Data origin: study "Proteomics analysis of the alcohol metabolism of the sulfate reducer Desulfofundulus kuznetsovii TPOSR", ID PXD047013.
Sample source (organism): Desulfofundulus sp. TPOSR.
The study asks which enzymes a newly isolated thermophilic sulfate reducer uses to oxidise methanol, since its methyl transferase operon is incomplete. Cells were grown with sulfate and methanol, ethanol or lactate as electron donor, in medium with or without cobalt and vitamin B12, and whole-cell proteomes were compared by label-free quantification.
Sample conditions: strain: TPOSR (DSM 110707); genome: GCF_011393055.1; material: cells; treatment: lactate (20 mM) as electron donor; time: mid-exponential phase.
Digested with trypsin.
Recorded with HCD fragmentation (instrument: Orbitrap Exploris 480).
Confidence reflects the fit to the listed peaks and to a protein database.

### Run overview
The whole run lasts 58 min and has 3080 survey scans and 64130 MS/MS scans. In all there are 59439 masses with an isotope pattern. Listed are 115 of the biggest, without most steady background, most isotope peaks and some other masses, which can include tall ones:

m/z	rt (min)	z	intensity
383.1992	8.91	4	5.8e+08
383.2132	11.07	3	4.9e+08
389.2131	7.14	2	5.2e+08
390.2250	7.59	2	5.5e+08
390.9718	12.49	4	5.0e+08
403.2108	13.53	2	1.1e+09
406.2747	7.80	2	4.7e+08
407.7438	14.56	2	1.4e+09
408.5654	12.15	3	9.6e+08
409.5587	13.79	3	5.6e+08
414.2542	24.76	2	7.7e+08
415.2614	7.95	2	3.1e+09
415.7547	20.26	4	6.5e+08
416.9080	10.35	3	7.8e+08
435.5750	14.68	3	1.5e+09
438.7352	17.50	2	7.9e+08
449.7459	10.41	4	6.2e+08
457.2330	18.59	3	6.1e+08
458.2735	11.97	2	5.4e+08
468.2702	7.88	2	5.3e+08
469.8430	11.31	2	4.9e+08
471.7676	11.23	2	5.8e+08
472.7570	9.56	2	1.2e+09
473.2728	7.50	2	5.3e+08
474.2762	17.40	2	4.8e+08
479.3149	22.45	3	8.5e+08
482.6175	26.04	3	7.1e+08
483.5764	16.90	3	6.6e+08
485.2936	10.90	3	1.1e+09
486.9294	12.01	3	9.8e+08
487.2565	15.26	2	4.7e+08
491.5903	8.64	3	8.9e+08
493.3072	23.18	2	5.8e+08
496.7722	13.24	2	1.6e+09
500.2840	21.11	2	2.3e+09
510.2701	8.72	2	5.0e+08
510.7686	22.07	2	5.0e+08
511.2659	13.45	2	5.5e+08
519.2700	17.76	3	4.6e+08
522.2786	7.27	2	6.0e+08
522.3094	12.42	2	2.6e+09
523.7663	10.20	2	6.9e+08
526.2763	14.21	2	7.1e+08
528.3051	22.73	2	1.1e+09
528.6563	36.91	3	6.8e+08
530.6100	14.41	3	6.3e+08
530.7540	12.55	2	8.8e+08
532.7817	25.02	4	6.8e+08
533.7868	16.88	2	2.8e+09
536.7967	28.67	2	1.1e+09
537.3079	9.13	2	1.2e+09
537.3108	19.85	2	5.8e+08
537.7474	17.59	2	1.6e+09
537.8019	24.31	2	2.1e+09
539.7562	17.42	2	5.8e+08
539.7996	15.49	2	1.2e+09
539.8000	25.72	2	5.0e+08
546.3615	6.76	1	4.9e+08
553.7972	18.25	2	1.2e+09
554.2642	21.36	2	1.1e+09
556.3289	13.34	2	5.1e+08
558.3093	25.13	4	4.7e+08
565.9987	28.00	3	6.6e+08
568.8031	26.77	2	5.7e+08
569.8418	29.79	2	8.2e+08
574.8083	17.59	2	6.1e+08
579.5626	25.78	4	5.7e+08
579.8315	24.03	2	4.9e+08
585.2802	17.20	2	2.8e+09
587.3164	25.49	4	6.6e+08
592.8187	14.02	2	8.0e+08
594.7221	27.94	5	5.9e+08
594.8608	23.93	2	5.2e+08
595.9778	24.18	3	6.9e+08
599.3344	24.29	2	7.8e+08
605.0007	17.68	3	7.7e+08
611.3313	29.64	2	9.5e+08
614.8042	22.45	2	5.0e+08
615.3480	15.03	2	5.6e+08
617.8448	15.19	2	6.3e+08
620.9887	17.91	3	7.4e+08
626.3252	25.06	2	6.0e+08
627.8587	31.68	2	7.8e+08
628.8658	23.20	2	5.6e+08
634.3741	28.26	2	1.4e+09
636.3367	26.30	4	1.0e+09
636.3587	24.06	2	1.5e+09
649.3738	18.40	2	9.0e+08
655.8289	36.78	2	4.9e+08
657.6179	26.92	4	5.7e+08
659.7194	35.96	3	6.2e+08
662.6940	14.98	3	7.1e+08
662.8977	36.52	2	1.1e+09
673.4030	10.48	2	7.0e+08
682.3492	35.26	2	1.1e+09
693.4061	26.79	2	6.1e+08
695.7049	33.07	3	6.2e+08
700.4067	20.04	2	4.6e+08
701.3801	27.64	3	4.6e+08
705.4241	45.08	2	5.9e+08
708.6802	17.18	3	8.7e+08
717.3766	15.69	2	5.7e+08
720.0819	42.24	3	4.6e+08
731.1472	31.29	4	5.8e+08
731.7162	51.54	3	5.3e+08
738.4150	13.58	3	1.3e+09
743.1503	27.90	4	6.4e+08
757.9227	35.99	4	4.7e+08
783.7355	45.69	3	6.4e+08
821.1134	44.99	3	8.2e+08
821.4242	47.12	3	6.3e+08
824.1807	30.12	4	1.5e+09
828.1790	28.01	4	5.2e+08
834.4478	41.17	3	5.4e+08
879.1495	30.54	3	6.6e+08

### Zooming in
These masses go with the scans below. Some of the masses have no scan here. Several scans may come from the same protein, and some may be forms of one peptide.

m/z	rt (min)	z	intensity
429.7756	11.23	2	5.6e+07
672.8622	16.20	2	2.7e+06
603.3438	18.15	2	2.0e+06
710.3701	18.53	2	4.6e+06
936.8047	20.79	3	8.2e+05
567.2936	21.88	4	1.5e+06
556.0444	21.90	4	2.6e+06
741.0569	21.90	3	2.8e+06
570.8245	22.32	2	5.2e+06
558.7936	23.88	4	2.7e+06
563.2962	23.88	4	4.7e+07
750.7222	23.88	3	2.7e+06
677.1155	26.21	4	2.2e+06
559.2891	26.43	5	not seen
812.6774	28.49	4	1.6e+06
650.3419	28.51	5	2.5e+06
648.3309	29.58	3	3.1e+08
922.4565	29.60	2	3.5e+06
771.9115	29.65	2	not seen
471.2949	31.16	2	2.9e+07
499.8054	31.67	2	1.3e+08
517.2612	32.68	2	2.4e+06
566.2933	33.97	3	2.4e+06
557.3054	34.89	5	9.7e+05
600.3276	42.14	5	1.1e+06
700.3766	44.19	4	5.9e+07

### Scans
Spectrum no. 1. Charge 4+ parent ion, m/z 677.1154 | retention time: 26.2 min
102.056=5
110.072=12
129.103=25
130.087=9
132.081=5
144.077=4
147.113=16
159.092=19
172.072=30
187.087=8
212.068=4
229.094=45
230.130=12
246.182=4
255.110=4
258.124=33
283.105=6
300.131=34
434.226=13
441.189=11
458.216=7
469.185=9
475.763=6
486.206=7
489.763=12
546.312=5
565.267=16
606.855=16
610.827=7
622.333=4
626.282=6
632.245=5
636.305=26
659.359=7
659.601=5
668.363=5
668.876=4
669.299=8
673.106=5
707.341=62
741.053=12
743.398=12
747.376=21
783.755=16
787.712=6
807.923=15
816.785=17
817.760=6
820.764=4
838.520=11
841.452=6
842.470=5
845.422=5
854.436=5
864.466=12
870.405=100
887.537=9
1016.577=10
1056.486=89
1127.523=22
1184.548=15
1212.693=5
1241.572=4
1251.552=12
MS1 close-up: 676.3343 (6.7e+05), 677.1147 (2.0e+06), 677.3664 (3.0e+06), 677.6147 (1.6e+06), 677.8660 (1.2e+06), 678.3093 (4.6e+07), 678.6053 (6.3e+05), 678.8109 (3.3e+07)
Possible sequences:
#1 AWVKLNEHLESGEPVEGTVREVVK - high
Protein: 4-hydroxy-3-methylbut-2-enyl diphosphate reductase (ispH, A0A1M6HHQ0, Desulfofundulus thermosubterraneus)
Explained peaks: 102.056 [imm. E], 110.072 [imm. H], 129.103 [y1-H2O], 130.087 [y1-NH3], 147.113 [y1], 159.092 [imm. W], 230.130 [a2], 246.182 [y2], 258.124 [b2], 489.763 [b8²⁺], 546.312 [b9²⁺], 606.855 [y11²⁺], 610.827 [b10²⁺], 622.333 [y17³⁺], 659.359 [y23⁴⁺], 741.053 [y20³⁺], 743.398 [y14²⁺], 747.376 [b13²⁺], 783.755 [y21³⁺], 807.923 [y15²⁺], 816.785 [y22³⁺], 820.764 [b22³⁺], 841.452 [b7], 864.466 [y16²⁺], 887.537 [y8], 1016.577 [y9], 1212.693 [y11]

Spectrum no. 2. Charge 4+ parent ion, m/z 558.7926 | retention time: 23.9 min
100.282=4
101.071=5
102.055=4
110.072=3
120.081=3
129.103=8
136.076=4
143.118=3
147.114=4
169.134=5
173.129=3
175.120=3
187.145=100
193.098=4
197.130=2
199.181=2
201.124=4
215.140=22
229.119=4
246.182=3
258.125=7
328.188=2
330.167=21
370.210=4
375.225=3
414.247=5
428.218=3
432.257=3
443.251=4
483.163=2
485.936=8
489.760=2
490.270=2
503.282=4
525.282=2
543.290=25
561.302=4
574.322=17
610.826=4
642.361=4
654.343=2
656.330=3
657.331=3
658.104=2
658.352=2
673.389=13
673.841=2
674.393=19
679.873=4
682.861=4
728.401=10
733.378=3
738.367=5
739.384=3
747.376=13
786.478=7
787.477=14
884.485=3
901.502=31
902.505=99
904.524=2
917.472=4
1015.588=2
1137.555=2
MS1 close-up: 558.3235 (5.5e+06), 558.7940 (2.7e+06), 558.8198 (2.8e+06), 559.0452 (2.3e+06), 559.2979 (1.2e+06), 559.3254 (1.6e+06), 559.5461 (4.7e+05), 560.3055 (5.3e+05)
Possible sequences: unassigned

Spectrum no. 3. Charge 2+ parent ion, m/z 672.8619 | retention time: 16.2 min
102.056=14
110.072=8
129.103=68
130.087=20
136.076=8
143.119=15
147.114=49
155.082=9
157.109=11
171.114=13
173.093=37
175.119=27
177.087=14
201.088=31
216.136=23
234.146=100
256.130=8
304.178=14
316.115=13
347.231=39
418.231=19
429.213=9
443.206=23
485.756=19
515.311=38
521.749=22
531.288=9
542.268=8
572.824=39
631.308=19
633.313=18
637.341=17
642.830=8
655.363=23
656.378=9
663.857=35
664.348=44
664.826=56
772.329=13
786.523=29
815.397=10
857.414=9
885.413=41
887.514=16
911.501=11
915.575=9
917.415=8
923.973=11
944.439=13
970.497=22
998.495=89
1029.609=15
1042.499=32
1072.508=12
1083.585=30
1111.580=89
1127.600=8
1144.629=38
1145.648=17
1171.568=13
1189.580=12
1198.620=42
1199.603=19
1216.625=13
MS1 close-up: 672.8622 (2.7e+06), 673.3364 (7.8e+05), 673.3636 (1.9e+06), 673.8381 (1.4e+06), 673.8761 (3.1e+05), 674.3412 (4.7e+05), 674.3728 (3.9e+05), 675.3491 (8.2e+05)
Possible sequences:
#1 AEDNEGRLILSK - high
Protein: 4-hydroxy-3-methylbut-2-enyl diphosphate reductase (ispH, A0A1M6HHQ0, Desulfofundulus thermosubterraneus)
Explained peaks: 102.056 [imm. E], 129.103 [y1-H2O], 130.087 [y1-NH3], 147.114 [y1], 173.093 [a2], 201.088 [b2], 216.136 [y2-H2O], 234.146 [y2], 316.115 [b3], 347.231 [y3], 443.206 [b8²⁺], 515.311 [y9²⁺], 572.824 [y10²⁺], 637.341 [y11²⁺], 663.857 [p-H2O²⁺], 664.348 [p-NH3²⁺], 772.329 [b7], 786.523 [y7], 857.414 [a8], 885.413 [b8], 915.575 [y8], 970.497 [a9], 998.495 [b9], 1029.609 [y9], 1083.585 [a10], 1111.580 [b10], 1127.600 [y10-NH3], 1144.629 [y10], 1198.620 [b11]
Likely co-fragmented peptide: RFPPGMEEQVR, charge 2, m/z 673.34; its peaks: 175.119 [y1], 304.178 [b2], 531.288 [y4], 815.397 [b7], 944.439 [b8], 1042.499 [y9], 1171.568 [b10], 1189.580 [y10]

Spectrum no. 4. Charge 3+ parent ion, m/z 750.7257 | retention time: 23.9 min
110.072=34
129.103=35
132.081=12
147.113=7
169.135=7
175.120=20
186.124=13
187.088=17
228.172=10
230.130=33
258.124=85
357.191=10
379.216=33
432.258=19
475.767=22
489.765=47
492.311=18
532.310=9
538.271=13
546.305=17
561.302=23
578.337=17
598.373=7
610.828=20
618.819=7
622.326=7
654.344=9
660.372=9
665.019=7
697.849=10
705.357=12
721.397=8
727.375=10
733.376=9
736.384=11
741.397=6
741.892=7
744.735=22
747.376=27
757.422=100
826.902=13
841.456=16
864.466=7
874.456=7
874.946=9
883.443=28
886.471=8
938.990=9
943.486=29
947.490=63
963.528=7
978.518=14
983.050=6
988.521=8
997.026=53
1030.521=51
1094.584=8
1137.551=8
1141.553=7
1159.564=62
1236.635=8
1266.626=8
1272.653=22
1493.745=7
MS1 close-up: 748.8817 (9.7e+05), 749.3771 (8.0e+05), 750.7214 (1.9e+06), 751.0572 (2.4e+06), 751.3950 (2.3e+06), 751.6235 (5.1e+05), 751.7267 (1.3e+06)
Against scan 1, the neutral mass is about 455.28 Da lighter. The peaks in common include scan 1's b2, b7, b8²⁺, b9²⁺, b10²⁺ and b13²⁺. Shifted by that mass, divided by the ion's charge: scan 1's y8 to 432.258 (y4 here), y9 to 561.302 (y5 here), y11 to 757.422 (y7 here), y11²⁺ to 379.216 (y7²⁺ here), y22³⁺ to 665.019 (y18³⁺ here).
Possible sequences:
#1 AWVKLNEHLESGEPVEGTVR - high
Protein: 4-hydroxy-3-methylbut-2-enyl diphosphate reductase (ispH, A0A1M6HHQ0, Desulfofundulus thermosubterraneus)
Explained peaks: 110.072 [imm. H], 175.120 [y1], 228.172 [internal VK], 230.130 [a2], 258.124 [b2], 357.191 [b3], 379.216 [y7²⁺], 432.258 [y4], 489.765 [b8²⁺], 546.305 [b9²⁺], 561.302 [y5], 598.373 [b5], 610.828 [b10²⁺], 654.344 [b11²⁺], 660.372 [y6], 665.019 [y18³⁺], 705.357 [y13²⁺], 747.376 [b13²⁺], 757.422 [y7], 826.902 [y15²⁺], 841.456 [b7], 883.443 [y16²⁺], 886.471 [y8], 943.486 [y9], 947.490 [y17²⁺], 978.518 [b8], 988.521 [y18-NH3²⁺], 997.026 [y18²⁺], 1030.521 [y10], 1141.553 [y11-H2O], 1159.564 [y11], 1272.653 [y12], 1493.745 [b13]

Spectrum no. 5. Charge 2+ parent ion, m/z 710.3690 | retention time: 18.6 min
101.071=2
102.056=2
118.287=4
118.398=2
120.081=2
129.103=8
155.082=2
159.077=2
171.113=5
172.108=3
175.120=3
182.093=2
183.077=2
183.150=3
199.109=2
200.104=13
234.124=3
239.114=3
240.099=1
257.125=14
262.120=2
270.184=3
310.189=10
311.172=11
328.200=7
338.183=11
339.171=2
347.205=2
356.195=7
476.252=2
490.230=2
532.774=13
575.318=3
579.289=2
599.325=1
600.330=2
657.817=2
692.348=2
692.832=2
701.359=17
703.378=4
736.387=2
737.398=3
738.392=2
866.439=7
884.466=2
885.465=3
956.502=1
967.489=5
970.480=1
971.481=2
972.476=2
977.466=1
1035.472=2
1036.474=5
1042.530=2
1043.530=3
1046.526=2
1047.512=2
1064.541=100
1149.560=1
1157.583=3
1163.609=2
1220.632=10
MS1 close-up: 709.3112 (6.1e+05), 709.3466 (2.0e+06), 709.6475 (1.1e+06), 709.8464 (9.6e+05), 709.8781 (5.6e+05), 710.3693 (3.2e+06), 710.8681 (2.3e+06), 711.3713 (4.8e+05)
Possible sequences:
#1 QAGVPTYQVETAR - high
Protein: 4-hydroxy-3-methylbut-2-enyl diphosphate reductase (ispH, A0A1M6HHQ0, Desulfofundulus thermosubterraneus)
Explained peaks: 101.071 [a1], 102.056 [imm. E], 171.113 [internal PT-CO], 172.108 [a2], 175.120 [y1], 182.093 [b2-H2O], 183.077 [b2-NH3], 199.109 [internal PT], 200.104 [b2], 239.114 [b3-H2O], 240.099 [b3-NH3], 257.125 [b3], 328.200 [a4], 338.183 [b4-H2O], 339.171 [b4-NH3], 347.205 [y3], 356.195 [b4], 476.252 [y4], 490.230 [internal PTYQ], 532.774 [y9²⁺], 575.318 [y5], 701.359 [p-H2O²⁺], 703.378 [y6], 866.439 [y7], 967.489 [y8], 1046.526 [y9-H2O], 1047.512 [y9-NH3], 1064.541 [y9], 1163.609 [y10], 1220.632 [y11]

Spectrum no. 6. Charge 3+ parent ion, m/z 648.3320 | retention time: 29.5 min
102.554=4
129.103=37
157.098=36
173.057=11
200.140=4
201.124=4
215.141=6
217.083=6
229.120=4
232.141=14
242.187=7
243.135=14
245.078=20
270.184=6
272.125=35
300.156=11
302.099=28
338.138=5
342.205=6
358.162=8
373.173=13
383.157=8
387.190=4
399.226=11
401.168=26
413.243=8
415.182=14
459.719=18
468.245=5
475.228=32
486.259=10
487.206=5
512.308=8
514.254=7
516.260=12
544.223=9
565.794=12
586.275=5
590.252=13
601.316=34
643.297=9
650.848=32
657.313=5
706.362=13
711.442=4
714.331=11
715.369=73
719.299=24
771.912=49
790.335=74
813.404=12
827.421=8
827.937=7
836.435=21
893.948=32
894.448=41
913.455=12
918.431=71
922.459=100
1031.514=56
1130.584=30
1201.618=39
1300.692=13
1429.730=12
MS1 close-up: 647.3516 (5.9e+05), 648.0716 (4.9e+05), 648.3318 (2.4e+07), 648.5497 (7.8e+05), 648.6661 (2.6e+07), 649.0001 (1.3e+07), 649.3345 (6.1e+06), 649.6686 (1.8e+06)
Possible sequences:
#1 VGDEIEVAVIKAEDNEGR - high
Protein: 4-hydroxy-3-methylbut-2-enyl diphosphate reductase (ispH, A0A1M6HHQ0, Desulfofundulus thermosubterraneus)
Explained peaks: 129.103 [a2], 157.098 [b2], 173.057 [internal GD], 200.140 [internal KA], 201.124 [internal EV-CO], 215.141 [internal EI-CO], 217.083 [internal DE-CO], 229.120 [internal EV], 232.141 [y2], 242.187 [internal IK], 243.135 [internal EI], 245.078 [internal DE], 270.184 [internal VAV], 272.125 [b3], 300.156 [internal EVA], 302.099 [internal GDE], 342.205 [internal IEV], 358.162 [internal DEI], 373.173 [a4], 383.157 [b4-H2O], 399.226 [internal EVAV], 401.168 [b4], 413.243 [internal IEVA], 415.182 [internal GDEI], 459.719 [y8²⁺], 475.228 [y4], 486.259 [a5], 487.206 [internal DEIE], 514.254 [b5], 516.260 [y9²⁺], 565.794 [y10²⁺], 590.252 [y5], 601.316 [y11²⁺], 643.297 [b6], 650.848 [y12²⁺], 706.362 [y13-H2O²⁺], 715.369 [y13²⁺], 719.299 [y6], 771.912 [y14²⁺], 790.335 [y7], 813.404 [b8], 827.421 [y15-H2O²⁺], 836.435 [y15²⁺], 893.948 [y16²⁺], 894.448 [y16²⁺ iso1], 913.455 [y17-H2O²⁺], 918.431 [y8], 922.459 [y17²⁺], 1031.514 [y9], 1130.584 [y10], 1201.618 [y11], 1300.692 [y12], 1429.730 [y13]

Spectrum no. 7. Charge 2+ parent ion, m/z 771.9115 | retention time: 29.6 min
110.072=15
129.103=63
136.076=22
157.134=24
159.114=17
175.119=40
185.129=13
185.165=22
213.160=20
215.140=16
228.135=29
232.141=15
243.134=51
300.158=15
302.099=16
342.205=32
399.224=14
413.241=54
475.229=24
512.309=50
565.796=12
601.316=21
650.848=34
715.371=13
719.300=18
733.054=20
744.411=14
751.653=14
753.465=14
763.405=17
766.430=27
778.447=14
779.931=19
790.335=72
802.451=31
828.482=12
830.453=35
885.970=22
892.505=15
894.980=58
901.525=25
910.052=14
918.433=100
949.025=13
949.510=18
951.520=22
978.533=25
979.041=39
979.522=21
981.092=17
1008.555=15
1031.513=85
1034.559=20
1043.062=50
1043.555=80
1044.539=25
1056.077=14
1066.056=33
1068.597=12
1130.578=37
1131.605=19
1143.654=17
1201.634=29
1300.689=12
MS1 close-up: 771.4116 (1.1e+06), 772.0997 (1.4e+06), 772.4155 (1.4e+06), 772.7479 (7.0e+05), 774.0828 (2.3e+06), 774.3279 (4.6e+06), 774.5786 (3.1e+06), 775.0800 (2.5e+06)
Relative to scan 6, this peptide measures about 400.17 Da lighter. The peaks in common include that scan's y9, y10, y10²⁺, y11, y11²⁺, y12, y12²⁺ and y13²⁺. Moved by the same mass: that scan's b6 to 243.134 (b2 here), b8 to 413.241 (b4 here).
Possible sequences:
#1 IEVAVIKAEDNEGR - high
Protein: 4-hydroxy-3-methylbut-2-enyl diphosphate reductase (ispH, A0A1M6HHQ0, Desulfofundulus thermosubterraneus)
Explained peaks: 175.119 [y1], 185.165 [internal VI-CO], 213.160 [internal VI], 215.140 [a2], 232.141 [y2], 243.134 [b2], 300.158 [internal EVA], 342.205 [b3], 399.224 [internal EVAV], 413.241 [b4], 475.229 [y4], 512.309 [b5], 565.796 [y10²⁺], 601.316 [y11²⁺], 650.848 [y12²⁺], 715.371 [y13²⁺], 719.300 [y6], 763.405 [p-NH3²⁺], 790.335 [y7], 918.433 [y8], 1031.513 [y9], 1068.597 [b10], 1130.578 [y10], 1201.634 [y11], 1300.689 [y12]

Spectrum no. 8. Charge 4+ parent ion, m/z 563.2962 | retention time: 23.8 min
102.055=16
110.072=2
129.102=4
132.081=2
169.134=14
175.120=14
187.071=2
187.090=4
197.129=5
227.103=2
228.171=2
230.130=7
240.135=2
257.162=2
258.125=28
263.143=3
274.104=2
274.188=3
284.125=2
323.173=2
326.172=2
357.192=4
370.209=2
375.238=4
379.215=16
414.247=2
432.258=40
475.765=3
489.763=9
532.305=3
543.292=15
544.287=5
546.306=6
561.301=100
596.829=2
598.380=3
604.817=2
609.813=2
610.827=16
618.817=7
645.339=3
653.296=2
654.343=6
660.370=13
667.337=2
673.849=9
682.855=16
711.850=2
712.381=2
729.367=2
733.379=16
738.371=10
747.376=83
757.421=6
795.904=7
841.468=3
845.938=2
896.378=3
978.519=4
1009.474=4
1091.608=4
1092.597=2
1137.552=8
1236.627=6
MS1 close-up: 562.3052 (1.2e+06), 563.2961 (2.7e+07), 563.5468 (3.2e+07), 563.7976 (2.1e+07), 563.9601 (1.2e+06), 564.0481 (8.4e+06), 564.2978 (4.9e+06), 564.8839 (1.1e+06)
The same neutral mass as scan 4, in a different charge state and at about the same time. Shared peaks include scan 4's b11²⁺, b13²⁺, y1, y4, y5, y6, y7 and y7²⁺.
Possible sequences:
#1 AWVKLNEHLESGEPVEGTVR - high
Protein: 4-hydroxy-3-methylbut-2-enyl diphosphate reductase (ispH, A0A1M6HHQ0, Desulfofundulus thermosubterraneus)
Explained peaks: 102.055 [imm. E], 110.072 [imm. H], 169.134 [internal PV-CO], 175.120 [y1], 187.071 [internal GE], 197.129 [internal PV], 227.103 [internal EP], 228.171 [internal VK], 230.130 [a2], 257.162 [y2-NH3], 258.125 [b2], 274.104 [internal ESG], 274.188 [y2], 284.125 [internal GEP], 326.172 [internal EPV], 357.192 [b3], 370.209 [y7-H2O²⁺], 375.238 [y3], 379.215 [y7²⁺], 414.247 [y4-H2O], 432.258 [y4], 489.763 [b8²⁺], 543.292 [y5-H2O], 546.306 [b9²⁺], 561.301 [y5], 598.380 [b5], 610.827 [b10²⁺], 645.339 [b11-H2O²⁺], 654.343 [b11²⁺], 660.370 [y6], 673.849 [b12-H2O²⁺], 682.855 [b12²⁺], 738.371 [b13-H2O²⁺], 747.376 [b13²⁺], 757.421 [y7], 795.904 [b14²⁺], 841.468 [b7], 978.519 [b8], 1091.608 [b9]

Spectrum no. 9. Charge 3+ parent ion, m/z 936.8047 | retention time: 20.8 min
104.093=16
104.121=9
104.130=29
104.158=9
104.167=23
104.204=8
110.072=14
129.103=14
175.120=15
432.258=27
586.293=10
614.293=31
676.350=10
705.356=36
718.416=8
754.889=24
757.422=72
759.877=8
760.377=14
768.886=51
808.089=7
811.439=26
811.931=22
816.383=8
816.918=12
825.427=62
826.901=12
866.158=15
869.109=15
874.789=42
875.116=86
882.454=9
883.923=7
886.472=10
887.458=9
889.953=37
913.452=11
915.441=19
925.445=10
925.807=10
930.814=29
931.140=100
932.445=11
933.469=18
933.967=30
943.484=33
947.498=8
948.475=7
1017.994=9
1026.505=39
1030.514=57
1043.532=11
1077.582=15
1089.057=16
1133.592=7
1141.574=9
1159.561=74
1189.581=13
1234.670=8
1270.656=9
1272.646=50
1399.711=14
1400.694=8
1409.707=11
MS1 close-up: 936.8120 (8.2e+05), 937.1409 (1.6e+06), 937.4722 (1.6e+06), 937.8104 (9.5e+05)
Relative to scan 8, this peptide measures about 558.24 Da heavier. Recurring here: scan 8's y1, y4 and y7. Shifted by that mass, divided by the ion's charge: that scan's b3 to 915.441 (b8 here), b7 to 1399.711 (b12 here), b8²⁺ to 768.886 (b13²⁺ here), b9²⁺ to 825.427 (b14²⁺ here), b10²⁺ to 889.953 (b15²⁺ here).
Possible sequences:
#1 ADAERAW[Oxidation]VKLNEHLESGEPVEGTVR - medium
Protein: 4-hydroxy-3-methylbut-2-enyl diphosphate reductase (ispH, A0A1M6HHQ0, Desulfofundulus thermosubterraneus), if the peptide is right
Explained peaks: 110.072 [imm. H], 175.120 [y1], 432.258 [y4], 586.293 [a6], 614.293 [b6], 705.356 [y13²⁺], 757.422 [y7], 759.877 [b13-H2O²⁺], 760.377 [b13-NH3²⁺], 768.886 [b13²⁺], 816.918 [b14-NH3²⁺], 825.427 [b14²⁺], 826.901 [y15²⁺], 874.789 [y23³⁺], 875.116 [y23³⁺ iso1], 886.472 [y8], 889.953 [b15²⁺], 915.441 [b8], 930.814 [p-H2O³⁺], 931.140 [p-NH3³⁺], 933.469 [b16²⁺], 933.967 [b16²⁺ iso1], 943.484 [y9], 947.498 [y17²⁺], 1017.994 [b18-NH3²⁺], 1026.505 [b18²⁺], 1030.514 [y10], 1043.532 [b9], 1089.057 [y19-H2O²⁺], 1133.592 [y20²⁺], 1159.561 [y11], 1270.656 [b11], 1272.646 [y12], 1399.711 [b12], 1409.707 [y13]

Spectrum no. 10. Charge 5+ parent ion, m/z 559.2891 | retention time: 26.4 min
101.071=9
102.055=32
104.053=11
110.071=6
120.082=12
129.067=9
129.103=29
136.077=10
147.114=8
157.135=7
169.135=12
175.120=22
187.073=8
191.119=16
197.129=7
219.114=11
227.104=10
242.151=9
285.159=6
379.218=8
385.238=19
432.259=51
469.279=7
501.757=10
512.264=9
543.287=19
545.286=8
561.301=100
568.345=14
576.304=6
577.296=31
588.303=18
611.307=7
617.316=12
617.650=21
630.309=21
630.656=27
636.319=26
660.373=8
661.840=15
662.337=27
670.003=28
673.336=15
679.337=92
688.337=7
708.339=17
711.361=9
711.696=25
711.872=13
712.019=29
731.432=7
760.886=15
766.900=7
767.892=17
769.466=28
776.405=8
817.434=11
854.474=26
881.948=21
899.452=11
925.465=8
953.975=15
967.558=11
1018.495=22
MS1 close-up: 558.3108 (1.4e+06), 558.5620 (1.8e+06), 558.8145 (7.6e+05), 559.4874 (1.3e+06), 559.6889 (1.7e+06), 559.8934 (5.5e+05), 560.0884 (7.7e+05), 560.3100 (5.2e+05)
Against scan 8, the neutral mass is about 542.25 Da heavier. The peaks in common include scan 8's y1, y4, y5, y6 and y7²⁺. Moved by the same mass, divided by the ion's charge: that scan's b3 to 899.452 (b8 here), b8²⁺ to 760.886 (b13²⁺ here), b9²⁺ to 817.434 (b14²⁺ here), b10²⁺ to 881.948 (b15²⁺ here), b11²⁺ to 925.465 (b16²⁺ here).
Possible sequences:
#1 ADAERAWVKLNEHLESGEPVEGTVR - high
Protein: 4-hydroxy-3-methylbut-2-enyl diphosphate reductase (ispH, A0A1M6HHQ0, Desulfofundulus thermosubterraneus)
Explained peaks: 102.055 [imm. E], 110.071 [imm. H], 169.135 [internal PV-CO], 175.120 [y1], 187.073 [b2], 197.129 [internal PV], 227.104 [internal EP], 379.218 [y7²⁺], 432.259 [y4], 543.287 [y5-H2O], 545.286 [b14³⁺], 561.301 [y5], 588.303 [b15³⁺], 617.316 [b16³⁺], 617.650 [b16³⁺ iso1], 636.319 [b17³⁺], 660.373 [y6], 679.337 [b18³⁺], 711.696 [b19³⁺], 760.886 [b13²⁺], 817.434 [b14²⁺], 881.948 [b15²⁺], 899.452 [b8], 925.465 [b16²⁺], 953.975 [b17²⁺], 1018.495 [b18²⁺]
Likely co-fragmented peptide: IVRDELAGLMGGTQSK, charge 3, m/z 558.97; its peaks: 147.114 [y1], 577.296 [y6], 708.339 [y7], 854.474 [b8], 967.558 [b9]

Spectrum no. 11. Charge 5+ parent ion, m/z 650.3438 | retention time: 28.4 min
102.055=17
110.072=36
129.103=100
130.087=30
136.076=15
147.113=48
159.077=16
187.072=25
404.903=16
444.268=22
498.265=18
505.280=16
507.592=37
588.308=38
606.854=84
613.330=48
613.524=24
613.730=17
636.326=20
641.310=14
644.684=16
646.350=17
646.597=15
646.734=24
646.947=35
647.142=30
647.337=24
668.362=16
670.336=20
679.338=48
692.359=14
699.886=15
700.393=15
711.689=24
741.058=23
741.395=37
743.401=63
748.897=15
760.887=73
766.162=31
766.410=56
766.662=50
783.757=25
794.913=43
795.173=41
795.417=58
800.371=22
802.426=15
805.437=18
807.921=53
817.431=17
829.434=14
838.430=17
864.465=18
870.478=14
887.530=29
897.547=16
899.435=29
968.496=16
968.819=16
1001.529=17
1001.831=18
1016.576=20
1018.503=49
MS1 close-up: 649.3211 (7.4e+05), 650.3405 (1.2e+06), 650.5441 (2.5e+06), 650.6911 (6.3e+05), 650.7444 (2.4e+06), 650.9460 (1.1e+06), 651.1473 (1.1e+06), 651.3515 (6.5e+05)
Compared with scan 10, the neutral mass is about 455.27 Da heavier. The peaks in common include that scan's b8, b13²⁺, b14²⁺, b15³⁺, b17³⁺, b18²⁺, b18³⁺ and b19³⁺. Shifted by that mass, divided by the ion's charge: that scan's y4 to 887.530 (y8 here), y5 to 1016.576 (y9 here), y7²⁺ to 606.854 (y11²⁺ here).
Possible sequences:
#1 ADAERAWVKLNEHLESGEPVEGTVREVVK - high
Protein: 4-hydroxy-3-methylbut-2-enyl diphosphate reductase (ispH, A0A1M6HHQ0, Desulfofundulus thermosubterraneus)
Explained peaks: 102.055 [imm. E], 110.072 [imm. H], 129.103 [y1-H2O], 130.087 [y1-NH3], 147.113 [y1], 159.077 [a2], 187.072 [b2], 404.903 [y11³⁺], 444.268 [y8²⁺], 507.592 [b13³⁺], 588.308 [b15³⁺], 606.854 [y11²⁺], 636.326 [b17³⁺], 646.734 [p-H2O⁵⁺], 646.947 [p-NH3⁵⁺], 679.338 [b18³⁺], 692.359 [b12²⁺], 699.886 [y13²⁺], 700.393 [y13²⁺ iso1], 711.689 [b19³⁺], 741.058 [y20³⁺], 741.395 [y20³⁺ iso1], 743.401 [y14²⁺], 760.887 [b13²⁺], 783.757 [y21³⁺], 800.371 [b7], 807.921 [y15²⁺], 817.431 [b14²⁺], 864.465 [y16²⁺], 887.530 [y8], 899.435 [b8], 968.496 [b26³⁺], 1016.576 [y9], 1018.503 [b18²⁺]

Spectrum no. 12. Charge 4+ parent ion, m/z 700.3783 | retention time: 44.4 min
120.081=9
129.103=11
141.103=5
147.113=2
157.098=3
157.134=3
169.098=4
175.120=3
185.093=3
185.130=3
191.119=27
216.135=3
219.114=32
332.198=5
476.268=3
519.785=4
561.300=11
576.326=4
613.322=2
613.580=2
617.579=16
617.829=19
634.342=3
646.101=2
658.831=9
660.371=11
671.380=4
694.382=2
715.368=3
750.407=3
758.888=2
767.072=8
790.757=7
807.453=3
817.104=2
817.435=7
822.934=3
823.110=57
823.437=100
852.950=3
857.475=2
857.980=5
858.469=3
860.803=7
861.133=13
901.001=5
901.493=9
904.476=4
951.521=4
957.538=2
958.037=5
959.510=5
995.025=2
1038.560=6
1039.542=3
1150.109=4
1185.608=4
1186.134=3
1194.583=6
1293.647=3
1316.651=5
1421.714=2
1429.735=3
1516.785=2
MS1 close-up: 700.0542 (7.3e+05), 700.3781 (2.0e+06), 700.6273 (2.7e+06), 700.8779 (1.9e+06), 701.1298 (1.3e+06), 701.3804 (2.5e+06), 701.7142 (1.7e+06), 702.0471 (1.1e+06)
Possible sequences:
#1 AFLPASLVERGYVEDLSKYVGETVR - fairly high
Protein: 4-hydroxy-3-methylbut-2-enyl diphosphate reductase (ispH, A0A1M6HHQ0, Desulfofundulus thermosubterraneus)
Explained peaks: 120.081 [imm. F], 129.103 [internal VG-CO], 141.103 [internal PA-CO], 157.098 [internal VG], 169.098 [internal PA], 175.120 [y1], 191.119 [a2], 216.135 [internal SK], 219.114 [b2], 332.198 [b3], 476.268 [y8²⁺], 519.785 [y9²⁺], 561.300 [y5], 576.326 [y10²⁺], 617.579 [y22⁴⁺], 617.829 [y22⁴⁺ iso1], 660.371 [y6], 767.072 [y20³⁺], 790.757 [y21³⁺], 823.110 [y22³⁺], 823.437 [y7], 860.803 [y23³⁺], 861.133 [y23³⁺ iso1], 951.521 [y8], 1038.560 [y9], 1150.109 [y20²⁺], 1185.608 [y21²⁺]

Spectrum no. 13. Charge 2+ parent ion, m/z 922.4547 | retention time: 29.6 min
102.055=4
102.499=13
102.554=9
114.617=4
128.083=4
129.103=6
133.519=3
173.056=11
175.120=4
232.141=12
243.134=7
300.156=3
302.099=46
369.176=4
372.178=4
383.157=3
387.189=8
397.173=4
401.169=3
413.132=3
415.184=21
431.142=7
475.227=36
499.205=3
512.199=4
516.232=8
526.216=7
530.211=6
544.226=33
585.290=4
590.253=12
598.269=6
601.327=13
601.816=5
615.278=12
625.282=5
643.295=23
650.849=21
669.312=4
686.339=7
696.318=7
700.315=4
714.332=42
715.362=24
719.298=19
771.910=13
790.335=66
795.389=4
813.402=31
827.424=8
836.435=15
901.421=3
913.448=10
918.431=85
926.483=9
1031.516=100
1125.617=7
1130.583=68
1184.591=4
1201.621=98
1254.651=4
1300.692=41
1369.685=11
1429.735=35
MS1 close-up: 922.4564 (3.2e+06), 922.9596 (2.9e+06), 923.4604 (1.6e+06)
Relative to scan 6, this peptide measures about 99.08 Da lighter. The two peak together, so the shorter may have broken off the longer in the ion source. The peaks in common include scan 6's y9, y10, y11, y12, y12²⁺, y13, y14²⁺ and y15²⁺. Moved by the same mass: scan 6's b5 to 415.184 (b4 here), b6 to 544.226 (b5 here), b8 to 714.332 (b7 here).
Possible sequences:
#1 GDEIEVAVIKAEDNEGR - high
Protein: 4-hydroxy-3-methylbut-2-enyl diphosphate reductase (ispH, A0A1M6HHQ0, Desulfofundulus thermosubterraneus)
Explained peaks: 102.055 [imm. E], 173.056 [b2], 175.120 [y1], 232.141 [y2], 243.134 [internal EI], 300.156 [internal EVA], 302.099 [b3], 372.178 [internal EIE], 387.189 [a4], 397.173 [b4-H2O], 415.184 [b4], 475.227 [y4], 516.232 [a5], 526.216 [b5-H2O], 544.226 [b5], 590.253 [y5], 625.282 [b6-H2O], 643.295 [b6], 650.849 [y12²⁺], 686.339 [a7], 696.318 [b7-H2O], 714.332 [b7], 719.298 [y6], 771.910 [y14²⁺], 790.335 [y7], 795.389 [b8-H2O], 813.402 [b8], 827.424 [y15-H2O²⁺], 836.435 [y15²⁺], 913.448 [p-H2O²⁺], 918.431 [y8], 926.483 [b9], 1031.516 [y9], 1125.617 [b11], 1130.583 [y10], 1184.591 [y11-NH3], 1201.621 [y11], 1254.651 [b12], 1300.692 [y12], 1369.685 [b13], 1429.735 [y13]

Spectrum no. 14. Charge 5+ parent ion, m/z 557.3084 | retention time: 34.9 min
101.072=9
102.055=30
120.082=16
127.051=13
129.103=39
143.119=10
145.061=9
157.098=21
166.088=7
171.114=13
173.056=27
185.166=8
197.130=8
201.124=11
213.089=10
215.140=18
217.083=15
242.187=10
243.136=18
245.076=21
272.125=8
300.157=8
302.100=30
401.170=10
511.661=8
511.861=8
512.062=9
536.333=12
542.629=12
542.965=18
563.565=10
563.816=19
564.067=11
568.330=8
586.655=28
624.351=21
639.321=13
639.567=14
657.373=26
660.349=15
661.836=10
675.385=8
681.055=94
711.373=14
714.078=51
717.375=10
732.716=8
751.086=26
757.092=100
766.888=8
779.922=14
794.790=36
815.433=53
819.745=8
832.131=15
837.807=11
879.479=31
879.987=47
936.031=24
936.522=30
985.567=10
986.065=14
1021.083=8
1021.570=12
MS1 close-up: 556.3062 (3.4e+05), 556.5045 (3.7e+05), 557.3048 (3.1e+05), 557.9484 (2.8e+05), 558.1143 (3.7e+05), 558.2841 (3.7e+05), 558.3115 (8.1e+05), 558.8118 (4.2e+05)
Compared with scan 6, the neutral mass is about 839.53 Da heavier. Shared peaks include that scan's b2, b3 and b4. Moved by the same mass, divided by the ion's charge: that scan's y8²⁺ to 879.479 (y15²⁺ here), y9²⁺ to 936.031 (y16²⁺ here), y10²⁺ to 985.567 (y17²⁺ here), y11²⁺ to 1021.083 (y18²⁺ here).
Possible sequences:
#1 VGDEIEVAVIKAEDNEGRLILSKER - high
Protein: 4-hydroxy-3-methylbut-2-enyl diphosphate reductase (ispH, A0A1M6HHQ0, Desulfofundulus thermosubterraneus)
Explained peaks: 102.055 [imm. E], 129.103 [a2], 143.119 [internal VA-CO], 145.061 [internal GD-CO], 157.098 [b2], 171.114 [internal VA], 173.056 [internal GD], 201.124 [internal LS], 215.140 [internal EI-CO], 217.083 [internal DE-CO], 242.187 [internal IK], 243.136 [internal EI], 245.076 [internal DE], 272.125 [b3], 300.157 [internal EVA], 302.100 [internal GDE], 401.170 [b4], 536.333 [y9²⁺], 568.330 [b11-H2O²⁺], 586.655 [y15³⁺], 624.351 [y16³⁺], 657.373 [y17³⁺], 681.055 [y18³⁺], 714.078 [y19³⁺], 757.092 [y20³⁺], 779.922 [y13²⁺], 794.790 [y21³⁺], 815.433 [y14²⁺], 837.807 [y22³⁺], 879.479 [y15²⁺], 879.987 [y15²⁺ iso1], 936.031 [y16²⁺], 985.567 [y17²⁺], 986.065 [y17²⁺ iso1], 1021.083 [y18²⁺]

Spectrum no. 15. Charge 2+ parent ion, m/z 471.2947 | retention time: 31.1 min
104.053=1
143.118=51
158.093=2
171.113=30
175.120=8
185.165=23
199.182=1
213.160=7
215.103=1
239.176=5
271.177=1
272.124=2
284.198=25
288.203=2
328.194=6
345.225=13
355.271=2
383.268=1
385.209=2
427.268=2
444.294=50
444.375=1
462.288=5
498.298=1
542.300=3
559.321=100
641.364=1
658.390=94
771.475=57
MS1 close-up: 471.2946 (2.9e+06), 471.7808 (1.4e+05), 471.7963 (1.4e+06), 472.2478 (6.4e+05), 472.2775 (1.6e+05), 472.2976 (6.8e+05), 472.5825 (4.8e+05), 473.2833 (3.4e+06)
Possible sequences:
#1 GLLVDVGLR - high
Protein: 4-hydroxy-3-methylbut-2-enyl diphosphate reductase (ispH, A0A1M6HHQ0, Desulfofundulus thermosubterraneus)
Explained peaks: 143.118 [a2], 158.093 [y1-NH3], 171.113 [b2], 175.120 [y1], 185.165 [internal LV-CO], 213.160 [internal LV], 215.103 [internal VD], 271.177 [y2-NH3], 272.124 [internal DVG], 284.198 [b3], 288.203 [y2], 345.225 [y3], 355.271 [a4], 383.268 [b4], 385.209 [internal DVGL], 427.268 [y4-NH3], 444.294 [y4], 462.288 [p-H2O²⁺], 498.298 [b5], 542.300 [y5-NH3], 559.321 [y5], 641.364 [y6-NH3], 658.390 [y6], 771.475 [y7]

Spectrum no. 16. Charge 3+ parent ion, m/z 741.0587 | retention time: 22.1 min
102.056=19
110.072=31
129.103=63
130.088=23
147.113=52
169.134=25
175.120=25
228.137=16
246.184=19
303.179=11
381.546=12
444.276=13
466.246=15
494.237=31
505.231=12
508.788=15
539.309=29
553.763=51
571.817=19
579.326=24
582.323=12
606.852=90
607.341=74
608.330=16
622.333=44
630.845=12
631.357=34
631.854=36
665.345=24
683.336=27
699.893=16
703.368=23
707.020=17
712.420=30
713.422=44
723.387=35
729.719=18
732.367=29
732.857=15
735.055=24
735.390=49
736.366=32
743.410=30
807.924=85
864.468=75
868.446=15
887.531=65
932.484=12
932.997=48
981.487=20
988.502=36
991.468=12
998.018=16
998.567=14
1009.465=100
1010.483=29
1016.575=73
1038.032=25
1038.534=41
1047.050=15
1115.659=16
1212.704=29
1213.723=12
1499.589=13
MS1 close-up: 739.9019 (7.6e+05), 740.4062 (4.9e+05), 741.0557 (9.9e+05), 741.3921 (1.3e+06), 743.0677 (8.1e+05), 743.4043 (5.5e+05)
Against scan 1, this peptide measures about 484.28 Da lighter. The peaks in common include that scan's y8, y9, y11, y11²⁺, y14²⁺, y15²⁺, y16²⁺ and y17³⁺. Shifted by that mass, divided by the ion's charge: that scan's b13²⁺ to 505.231 (b9²⁺ here).
Possible sequences:
#1 LNEHLESGEPVEGTVREVVK - high
Protein: 4-hydroxy-3-methylbut-2-enyl diphosphate reductase (ispH, A0A1M6HHQ0, Desulfofundulus thermosubterraneus)
Explained peaks: 102.056 [imm. E], 110.072 [imm. H], 129.103 [y1-H2O], 130.088 [y1-NH3], 147.113 [y1], 228.137 [b2], 246.184 [y2], 444.276 [y8²⁺], 466.246 [a4], 494.237 [b4], 505.231 [b9²⁺], 508.788 [y9²⁺], 553.763 [b10²⁺], 606.852 [y11²⁺], 622.333 [y17³⁺], 665.345 [y18³⁺], 699.893 [y13²⁺], 703.368 [y19³⁺], 735.055 [p-H2O³⁺], 735.390 [p-NH3³⁺], 736.366 [b6], 743.410 [y14²⁺], 807.924 [y15²⁺], 864.468 [y16²⁺], 887.531 [y8], 932.997 [y17²⁺], 988.502 [b18²⁺], 991.468 [b9-H2O], 998.567 [y9-H2O], 1009.465 [b9], 1016.575 [y9], 1038.032 [b19²⁺], 1038.534 [b19²⁺ iso1], 1115.659 [y10], 1212.704 [y11]

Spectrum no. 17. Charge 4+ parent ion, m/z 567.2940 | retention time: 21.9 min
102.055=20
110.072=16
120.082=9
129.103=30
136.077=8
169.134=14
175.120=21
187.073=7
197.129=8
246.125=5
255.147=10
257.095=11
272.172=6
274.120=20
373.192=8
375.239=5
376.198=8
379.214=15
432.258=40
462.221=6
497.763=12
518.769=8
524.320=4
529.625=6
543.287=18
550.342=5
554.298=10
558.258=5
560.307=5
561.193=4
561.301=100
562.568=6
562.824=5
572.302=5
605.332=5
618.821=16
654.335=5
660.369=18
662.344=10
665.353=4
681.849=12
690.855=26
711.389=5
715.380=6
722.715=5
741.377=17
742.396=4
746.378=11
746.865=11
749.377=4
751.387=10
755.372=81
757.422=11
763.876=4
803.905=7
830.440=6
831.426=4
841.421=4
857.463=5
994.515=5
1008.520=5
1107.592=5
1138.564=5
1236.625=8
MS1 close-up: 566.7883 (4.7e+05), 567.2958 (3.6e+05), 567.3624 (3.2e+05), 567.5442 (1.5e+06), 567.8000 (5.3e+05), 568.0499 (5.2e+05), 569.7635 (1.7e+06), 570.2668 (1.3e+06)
Relative to scan 8, this peptide measures about 15.99 Da heavier. Shared peaks include that scan's y1, y3, y4, y5, y6, y7 and y7²⁺. Shifted by that mass, divided by the ion's charge: that scan's b2 to 274.120, b3 to 373.192, b7 to 857.463, b8 to 994.515, b8²⁺ to 497.763.
Possible sequences:
#1 AW[Oxidation]VKLNEHLESGEPVEGTVR - medium
Protein: 4-hydroxy-3-methylbut-2-enyl diphosphate reductase (ispH, A0A1M6HHQ0, Desulfofundulus thermosubterraneus), if the peptide is right
Explained peaks: 102.055 [imm. E], 110.072 [imm. H], 169.134 [internal PV-CO], 175.120 [y1], 187.073 [internal GE], 197.129 [internal PV], 246.125 [a2], 274.120 [b2], 373.192 [b3], 375.239 [y3], 379.214 [y7²⁺], 432.258 [y4], 497.763 [b8²⁺], 543.287 [y5-H2O], 554.298 [b9²⁺], 561.301 [y5], 618.821 [b10²⁺], 660.369 [y6], 662.344 [b11²⁺], 681.849 [b12-H2O²⁺], 690.855 [b12²⁺], 711.389 [b6-NH3], 746.378 [b13-H2O²⁺], 746.865 [b13-NH3²⁺], 755.372 [b13²⁺], 757.422 [y7], 803.905 [b14²⁺], 857.463 [b7], 994.515 [b8], 1107.592 [b9], 1236.625 [b10]

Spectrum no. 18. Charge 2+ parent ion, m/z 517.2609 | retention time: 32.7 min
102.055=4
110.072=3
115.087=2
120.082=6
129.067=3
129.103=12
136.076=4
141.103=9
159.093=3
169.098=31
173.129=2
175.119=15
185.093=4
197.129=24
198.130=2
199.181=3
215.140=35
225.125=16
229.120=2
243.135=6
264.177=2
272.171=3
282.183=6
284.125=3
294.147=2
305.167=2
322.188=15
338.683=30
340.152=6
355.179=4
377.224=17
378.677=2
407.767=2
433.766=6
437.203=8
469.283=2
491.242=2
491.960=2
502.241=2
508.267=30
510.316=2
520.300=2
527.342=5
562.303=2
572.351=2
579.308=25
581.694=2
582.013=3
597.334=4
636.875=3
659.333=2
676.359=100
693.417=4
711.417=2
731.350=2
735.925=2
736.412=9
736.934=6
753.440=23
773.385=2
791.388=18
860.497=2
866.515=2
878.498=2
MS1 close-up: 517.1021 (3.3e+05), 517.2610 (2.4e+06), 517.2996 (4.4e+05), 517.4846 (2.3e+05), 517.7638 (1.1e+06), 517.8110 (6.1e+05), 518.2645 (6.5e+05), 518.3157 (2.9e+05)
Possible sequences:
#1 ELDPAWFR - high
Protein: 4-hydroxy-3-methylbut-2-enyl diphosphate reductase (ispH, A0A1M6HHQ0, Desulfofundulus thermosubterraneus)
Explained peaks: 102.055 [a1], 120.082 [imm. F], 141.103 [internal PA-CO], 159.093 [imm. W], 169.098 [internal PA], 175.119 [y1], 215.140 [a2], 225.125 [b2-H2O], 229.120 [internal LD], 243.135 [b2], 284.125 [internal DPA], 322.188 [y2], 338.683 [y5²⁺], 340.152 [b3-H2O], 355.179 [internal PAW], 437.203 [b4-H2O], 491.242 [y3-NH3], 508.267 [y3], 579.308 [y4], 659.333 [y5-NH3], 676.359 [y5], 791.388 [y6]

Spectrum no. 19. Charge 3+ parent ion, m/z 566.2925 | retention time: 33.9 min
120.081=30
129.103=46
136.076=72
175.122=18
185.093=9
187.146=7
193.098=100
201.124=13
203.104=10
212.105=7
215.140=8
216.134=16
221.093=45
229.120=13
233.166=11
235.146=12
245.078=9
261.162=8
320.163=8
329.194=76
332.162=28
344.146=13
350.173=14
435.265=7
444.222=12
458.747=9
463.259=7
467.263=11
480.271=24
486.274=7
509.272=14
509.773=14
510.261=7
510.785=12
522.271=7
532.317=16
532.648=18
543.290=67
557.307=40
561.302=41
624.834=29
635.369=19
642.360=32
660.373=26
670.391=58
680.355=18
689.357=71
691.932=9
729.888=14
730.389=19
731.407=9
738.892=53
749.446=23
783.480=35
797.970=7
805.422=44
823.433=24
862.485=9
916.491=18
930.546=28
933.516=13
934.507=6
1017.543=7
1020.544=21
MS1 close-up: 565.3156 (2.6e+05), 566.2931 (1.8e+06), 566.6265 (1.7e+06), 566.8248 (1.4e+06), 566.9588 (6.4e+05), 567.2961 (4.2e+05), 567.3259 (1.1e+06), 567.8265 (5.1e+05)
Possible sequences: not identified

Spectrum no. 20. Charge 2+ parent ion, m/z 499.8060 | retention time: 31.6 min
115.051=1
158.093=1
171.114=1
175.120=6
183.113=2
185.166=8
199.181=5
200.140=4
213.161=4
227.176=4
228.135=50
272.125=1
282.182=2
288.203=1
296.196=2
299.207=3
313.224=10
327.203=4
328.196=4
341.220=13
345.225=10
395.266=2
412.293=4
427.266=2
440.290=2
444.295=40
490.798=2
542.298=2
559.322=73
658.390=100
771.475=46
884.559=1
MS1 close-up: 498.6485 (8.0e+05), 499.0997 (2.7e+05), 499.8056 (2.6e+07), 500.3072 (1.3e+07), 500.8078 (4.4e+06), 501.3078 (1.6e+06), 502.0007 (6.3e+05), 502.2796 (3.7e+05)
Compared with scan 15, this peptide measures about 57.02 Da heavier. Shared peaks include scan 15's y1, y2, y3, y4, y5, y6 and y7. Moved by the same mass: scan 15's b2 to 228.135 (b3 here), b3 to 341.220 (b4 here), b4 to 440.290 (b5 here).
Possible sequences:
#1 GGLLVDVGLR - high
Protein: 4-hydroxy-3-methylbut-2-enyl diphosphate reductase (ispH, A0A1M6HHQ0, Desulfofundulus thermosubterraneus)
Explained peaks: 115.051 [b2], 158.093 [y1-NH3], 171.114 [internal GL], 175.120 [y1], 185.166 [internal LV-CO], 199.181 [internal LL-CO], 200.140 [a3], 213.161 [internal LV], 227.176 [internal LL], 228.135 [b3], 272.125 [internal DVG], 288.203 [y2], 313.224 [a4], 328.196 [y3-NH3], 341.220 [b4], 345.225 [y3], 412.293 [a5], 427.266 [y4-NH3], 440.290 [b5], 444.295 [y4], 490.798 [p-H2O²⁺], 542.298 [y5-NH3], 559.322 [y5], 658.390 [y6], 771.475 [y7], 884.559 [y8]

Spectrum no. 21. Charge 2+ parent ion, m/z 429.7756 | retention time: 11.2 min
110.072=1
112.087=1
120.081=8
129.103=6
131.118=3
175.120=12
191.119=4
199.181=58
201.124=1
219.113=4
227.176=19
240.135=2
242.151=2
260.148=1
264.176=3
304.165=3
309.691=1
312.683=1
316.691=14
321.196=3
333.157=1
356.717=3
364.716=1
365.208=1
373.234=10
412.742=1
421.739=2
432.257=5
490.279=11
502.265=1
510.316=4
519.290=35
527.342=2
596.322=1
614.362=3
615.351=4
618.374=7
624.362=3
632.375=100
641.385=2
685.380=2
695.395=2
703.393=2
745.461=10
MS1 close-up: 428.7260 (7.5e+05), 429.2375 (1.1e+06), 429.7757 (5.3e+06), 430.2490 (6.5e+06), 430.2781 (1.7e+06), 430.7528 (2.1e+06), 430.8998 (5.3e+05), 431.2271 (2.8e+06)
Possible sequences:
#1 LILSKER - fairly high
Protein: 4-hydroxy-3-methylbut-2-enyl diphosphate reductase (ispH, A0A1M6HHQ0, Desulfofundulus thermosubterraneus)
Explained peaks: 112.087 [imm. R-NH3], 175.120 [y1], 199.181 [a2], 201.124 [internal LS], 227.176 [b2], 260.148 [y4²⁺], 304.165 [y2], 316.691 [y5²⁺], 364.716 [y6-NH3²⁺], 373.234 [y6²⁺], 432.257 [y3], 502.265 [y4-NH3], 519.290 [y4], 614.362 [y5-H2O], 615.351 [y5-NH3], 632.375 [y5], 745.461 [y6]

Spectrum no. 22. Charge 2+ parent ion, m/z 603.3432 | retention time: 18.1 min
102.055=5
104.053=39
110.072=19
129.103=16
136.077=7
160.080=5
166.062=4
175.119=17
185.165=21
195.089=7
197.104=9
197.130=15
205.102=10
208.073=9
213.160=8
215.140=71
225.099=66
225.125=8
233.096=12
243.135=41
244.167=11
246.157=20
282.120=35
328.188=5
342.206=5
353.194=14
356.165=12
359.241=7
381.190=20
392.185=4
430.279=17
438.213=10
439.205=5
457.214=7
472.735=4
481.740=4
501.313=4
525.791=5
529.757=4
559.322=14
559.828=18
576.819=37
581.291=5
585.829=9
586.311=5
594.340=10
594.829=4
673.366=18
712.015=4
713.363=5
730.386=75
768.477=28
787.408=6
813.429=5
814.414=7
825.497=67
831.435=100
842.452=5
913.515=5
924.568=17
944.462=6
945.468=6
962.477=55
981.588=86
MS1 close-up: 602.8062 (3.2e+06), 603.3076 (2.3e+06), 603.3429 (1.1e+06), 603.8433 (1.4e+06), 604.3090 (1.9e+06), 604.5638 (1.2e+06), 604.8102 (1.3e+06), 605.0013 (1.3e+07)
Possible sequences:
#1 SHGVGPGILAAAR - high
Protein: 4-hydroxy-3-methylbut-2-enyl diphosphate reductase (ispH, A0A1M6HHQ0, Desulfofundulus thermosubterraneus)
Explained peaks: 110.072 [imm. H], 175.119 [y1], 197.104 [a2], 225.099 [b2], 246.157 [y2], 282.120 [b3], 353.194 [a4], 381.190 [b4], 438.213 [b5], 501.313 [y5], 559.828 [y12²⁺], 594.340 [p-H2O²⁺], 594.829 [p-NH3²⁺], 768.477 [y8], 825.497 [y9], 924.568 [y10], 981.588 [y11]
Likely co-fragmented peptide: ELMTGNEAIAR, charge 2, m/z 602.81; its peaks: 243.135 [b2], 359.241 [y3], 430.279 [y4], 559.322 [y5], 673.366 [y6], 730.386 [y7], 831.435 [y8], 962.477 [y9]

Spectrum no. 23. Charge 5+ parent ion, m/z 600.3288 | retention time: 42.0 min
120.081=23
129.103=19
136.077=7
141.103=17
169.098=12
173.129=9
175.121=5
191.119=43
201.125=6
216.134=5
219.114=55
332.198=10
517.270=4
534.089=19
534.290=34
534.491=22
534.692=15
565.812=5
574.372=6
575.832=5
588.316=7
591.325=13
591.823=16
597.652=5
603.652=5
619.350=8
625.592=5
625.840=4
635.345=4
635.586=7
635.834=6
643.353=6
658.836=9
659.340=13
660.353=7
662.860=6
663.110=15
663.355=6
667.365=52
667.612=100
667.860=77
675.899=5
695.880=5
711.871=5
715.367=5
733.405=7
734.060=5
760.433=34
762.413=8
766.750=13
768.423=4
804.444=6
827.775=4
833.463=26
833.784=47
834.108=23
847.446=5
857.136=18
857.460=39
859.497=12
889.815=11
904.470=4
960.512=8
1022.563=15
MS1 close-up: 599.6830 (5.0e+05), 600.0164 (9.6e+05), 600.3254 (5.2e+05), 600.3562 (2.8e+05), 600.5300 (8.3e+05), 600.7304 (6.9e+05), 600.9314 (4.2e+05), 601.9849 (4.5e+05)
Compared with scan 12, the neutral mass is about 199.12 Da heavier. The peaks in common include that scan's b2 and b3. Moved by the same mass, divided by the ion's charge: that scan's y5 to 760.433 (y7 here), y6 to 859.497 (y8 here), y7 to 1022.563 (y9 here), y8²⁺ to 575.832 (y10²⁺ here), y9²⁺ to 619.350 (y11²⁺ here).
Possible sequences:
#1 AFLPASLVERGYVEDLSKYVGETVRAK - high
Protein: 4-hydroxy-3-methylbut-2-enyl diphosphate reductase (ispH, A0A1M6HHQ0, Desulfofundulus thermosubterraneus)
Explained peaks: 120.081 [imm. F], 129.103 [y1-H2O], 136.077 [imm. Y], 191.119 [a2], 201.125 [y2-NH3], 219.114 [b2], 332.198 [b3], 534.089 [y24⁵⁺], 534.290 [b10-NH3²⁺], 574.372 [y5], 575.832 [y10²⁺], 619.350 [y11²⁺], 667.365 [y12-NH3²⁺], 675.899 [y12²⁺], 733.405 [y13²⁺], 760.433 [y7], 766.750 [y20³⁺], 804.444 [y21³⁺], 847.446 [y15²⁺], 857.136 [y23³⁺], 859.497 [y8], 1022.563 [y9]

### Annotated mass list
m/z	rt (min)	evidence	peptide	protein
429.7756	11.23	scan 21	LILSKER	ispH
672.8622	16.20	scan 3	AEDNEGRLILSK	ispH
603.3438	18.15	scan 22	SHGVGPGILAAAR	ispH
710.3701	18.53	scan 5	QAGVPTYQVETAR	ispH
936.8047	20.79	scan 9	ADAERAW[Oxidation]VKLNEHLESGEPVEGTVR (uncertain)	ispH, if the peptide is right
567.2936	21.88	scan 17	AW[Oxidation]VKLNEHLESGEPVEGTVR (uncertain)	ispH, if the peptide is right
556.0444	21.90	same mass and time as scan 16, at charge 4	LNEHLESGEPVEGTVREVVK	ispH
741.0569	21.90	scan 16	LNEHLESGEPVEGTVREVVK	ispH
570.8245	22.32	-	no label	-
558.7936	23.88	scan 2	no label	-
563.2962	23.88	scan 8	AWVKLNEHLESGEPVEGTVR	ispH
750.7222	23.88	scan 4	AWVKLNEHLESGEPVEGTVR	ispH
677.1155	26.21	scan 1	AWVKLNEHLESGEPVEGTVREVVK	ispH
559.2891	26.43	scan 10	ADAERAWVKLNEHLESGEPVEGTVR	ispH
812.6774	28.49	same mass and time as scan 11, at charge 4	ADAERAWVKLNEHLESGEPVEGTVREVVK	ispH
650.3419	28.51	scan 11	ADAERAWVKLNEHLESGEPVEGTVREVVK	ispH
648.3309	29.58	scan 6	VGDEIEVAVIKAEDNEGR	ispH
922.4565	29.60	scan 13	GDEIEVAVIKAEDNEGR	ispH
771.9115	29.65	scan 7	IEVAVIKAEDNEGR	ispH
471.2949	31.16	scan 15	GLLVDVGLR	ispH
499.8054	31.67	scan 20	GGLLVDVGLR	ispH
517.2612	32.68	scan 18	ELDPAWFR	ispH
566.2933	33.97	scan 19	no label	-
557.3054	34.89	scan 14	VGDEIEVAVIKAEDNEGRLILSKER	ispH
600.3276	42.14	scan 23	AFLPASLVERGYVEDLSKYVGETVRAK	ispH
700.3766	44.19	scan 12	AFLPASLVERGYVEDLSKYVGETVR	ispH

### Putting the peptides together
- Scans 1, 3, 4, 5, 6, 7, 8, 10, 11, 12, 13, 14, 15, 16, 18, 20, 21, 22 and 23: 18 peptides of 4-hydroxy-3-methylbut-2-enyl diphosphate reductase (ispH, A0A1M6HHQ0, Desulfofundulus thermosubterraneus). These scans cover residues 51-63, 208-228 and 391-481 of its 709 residues. Scans 9 and 17 may belong here too.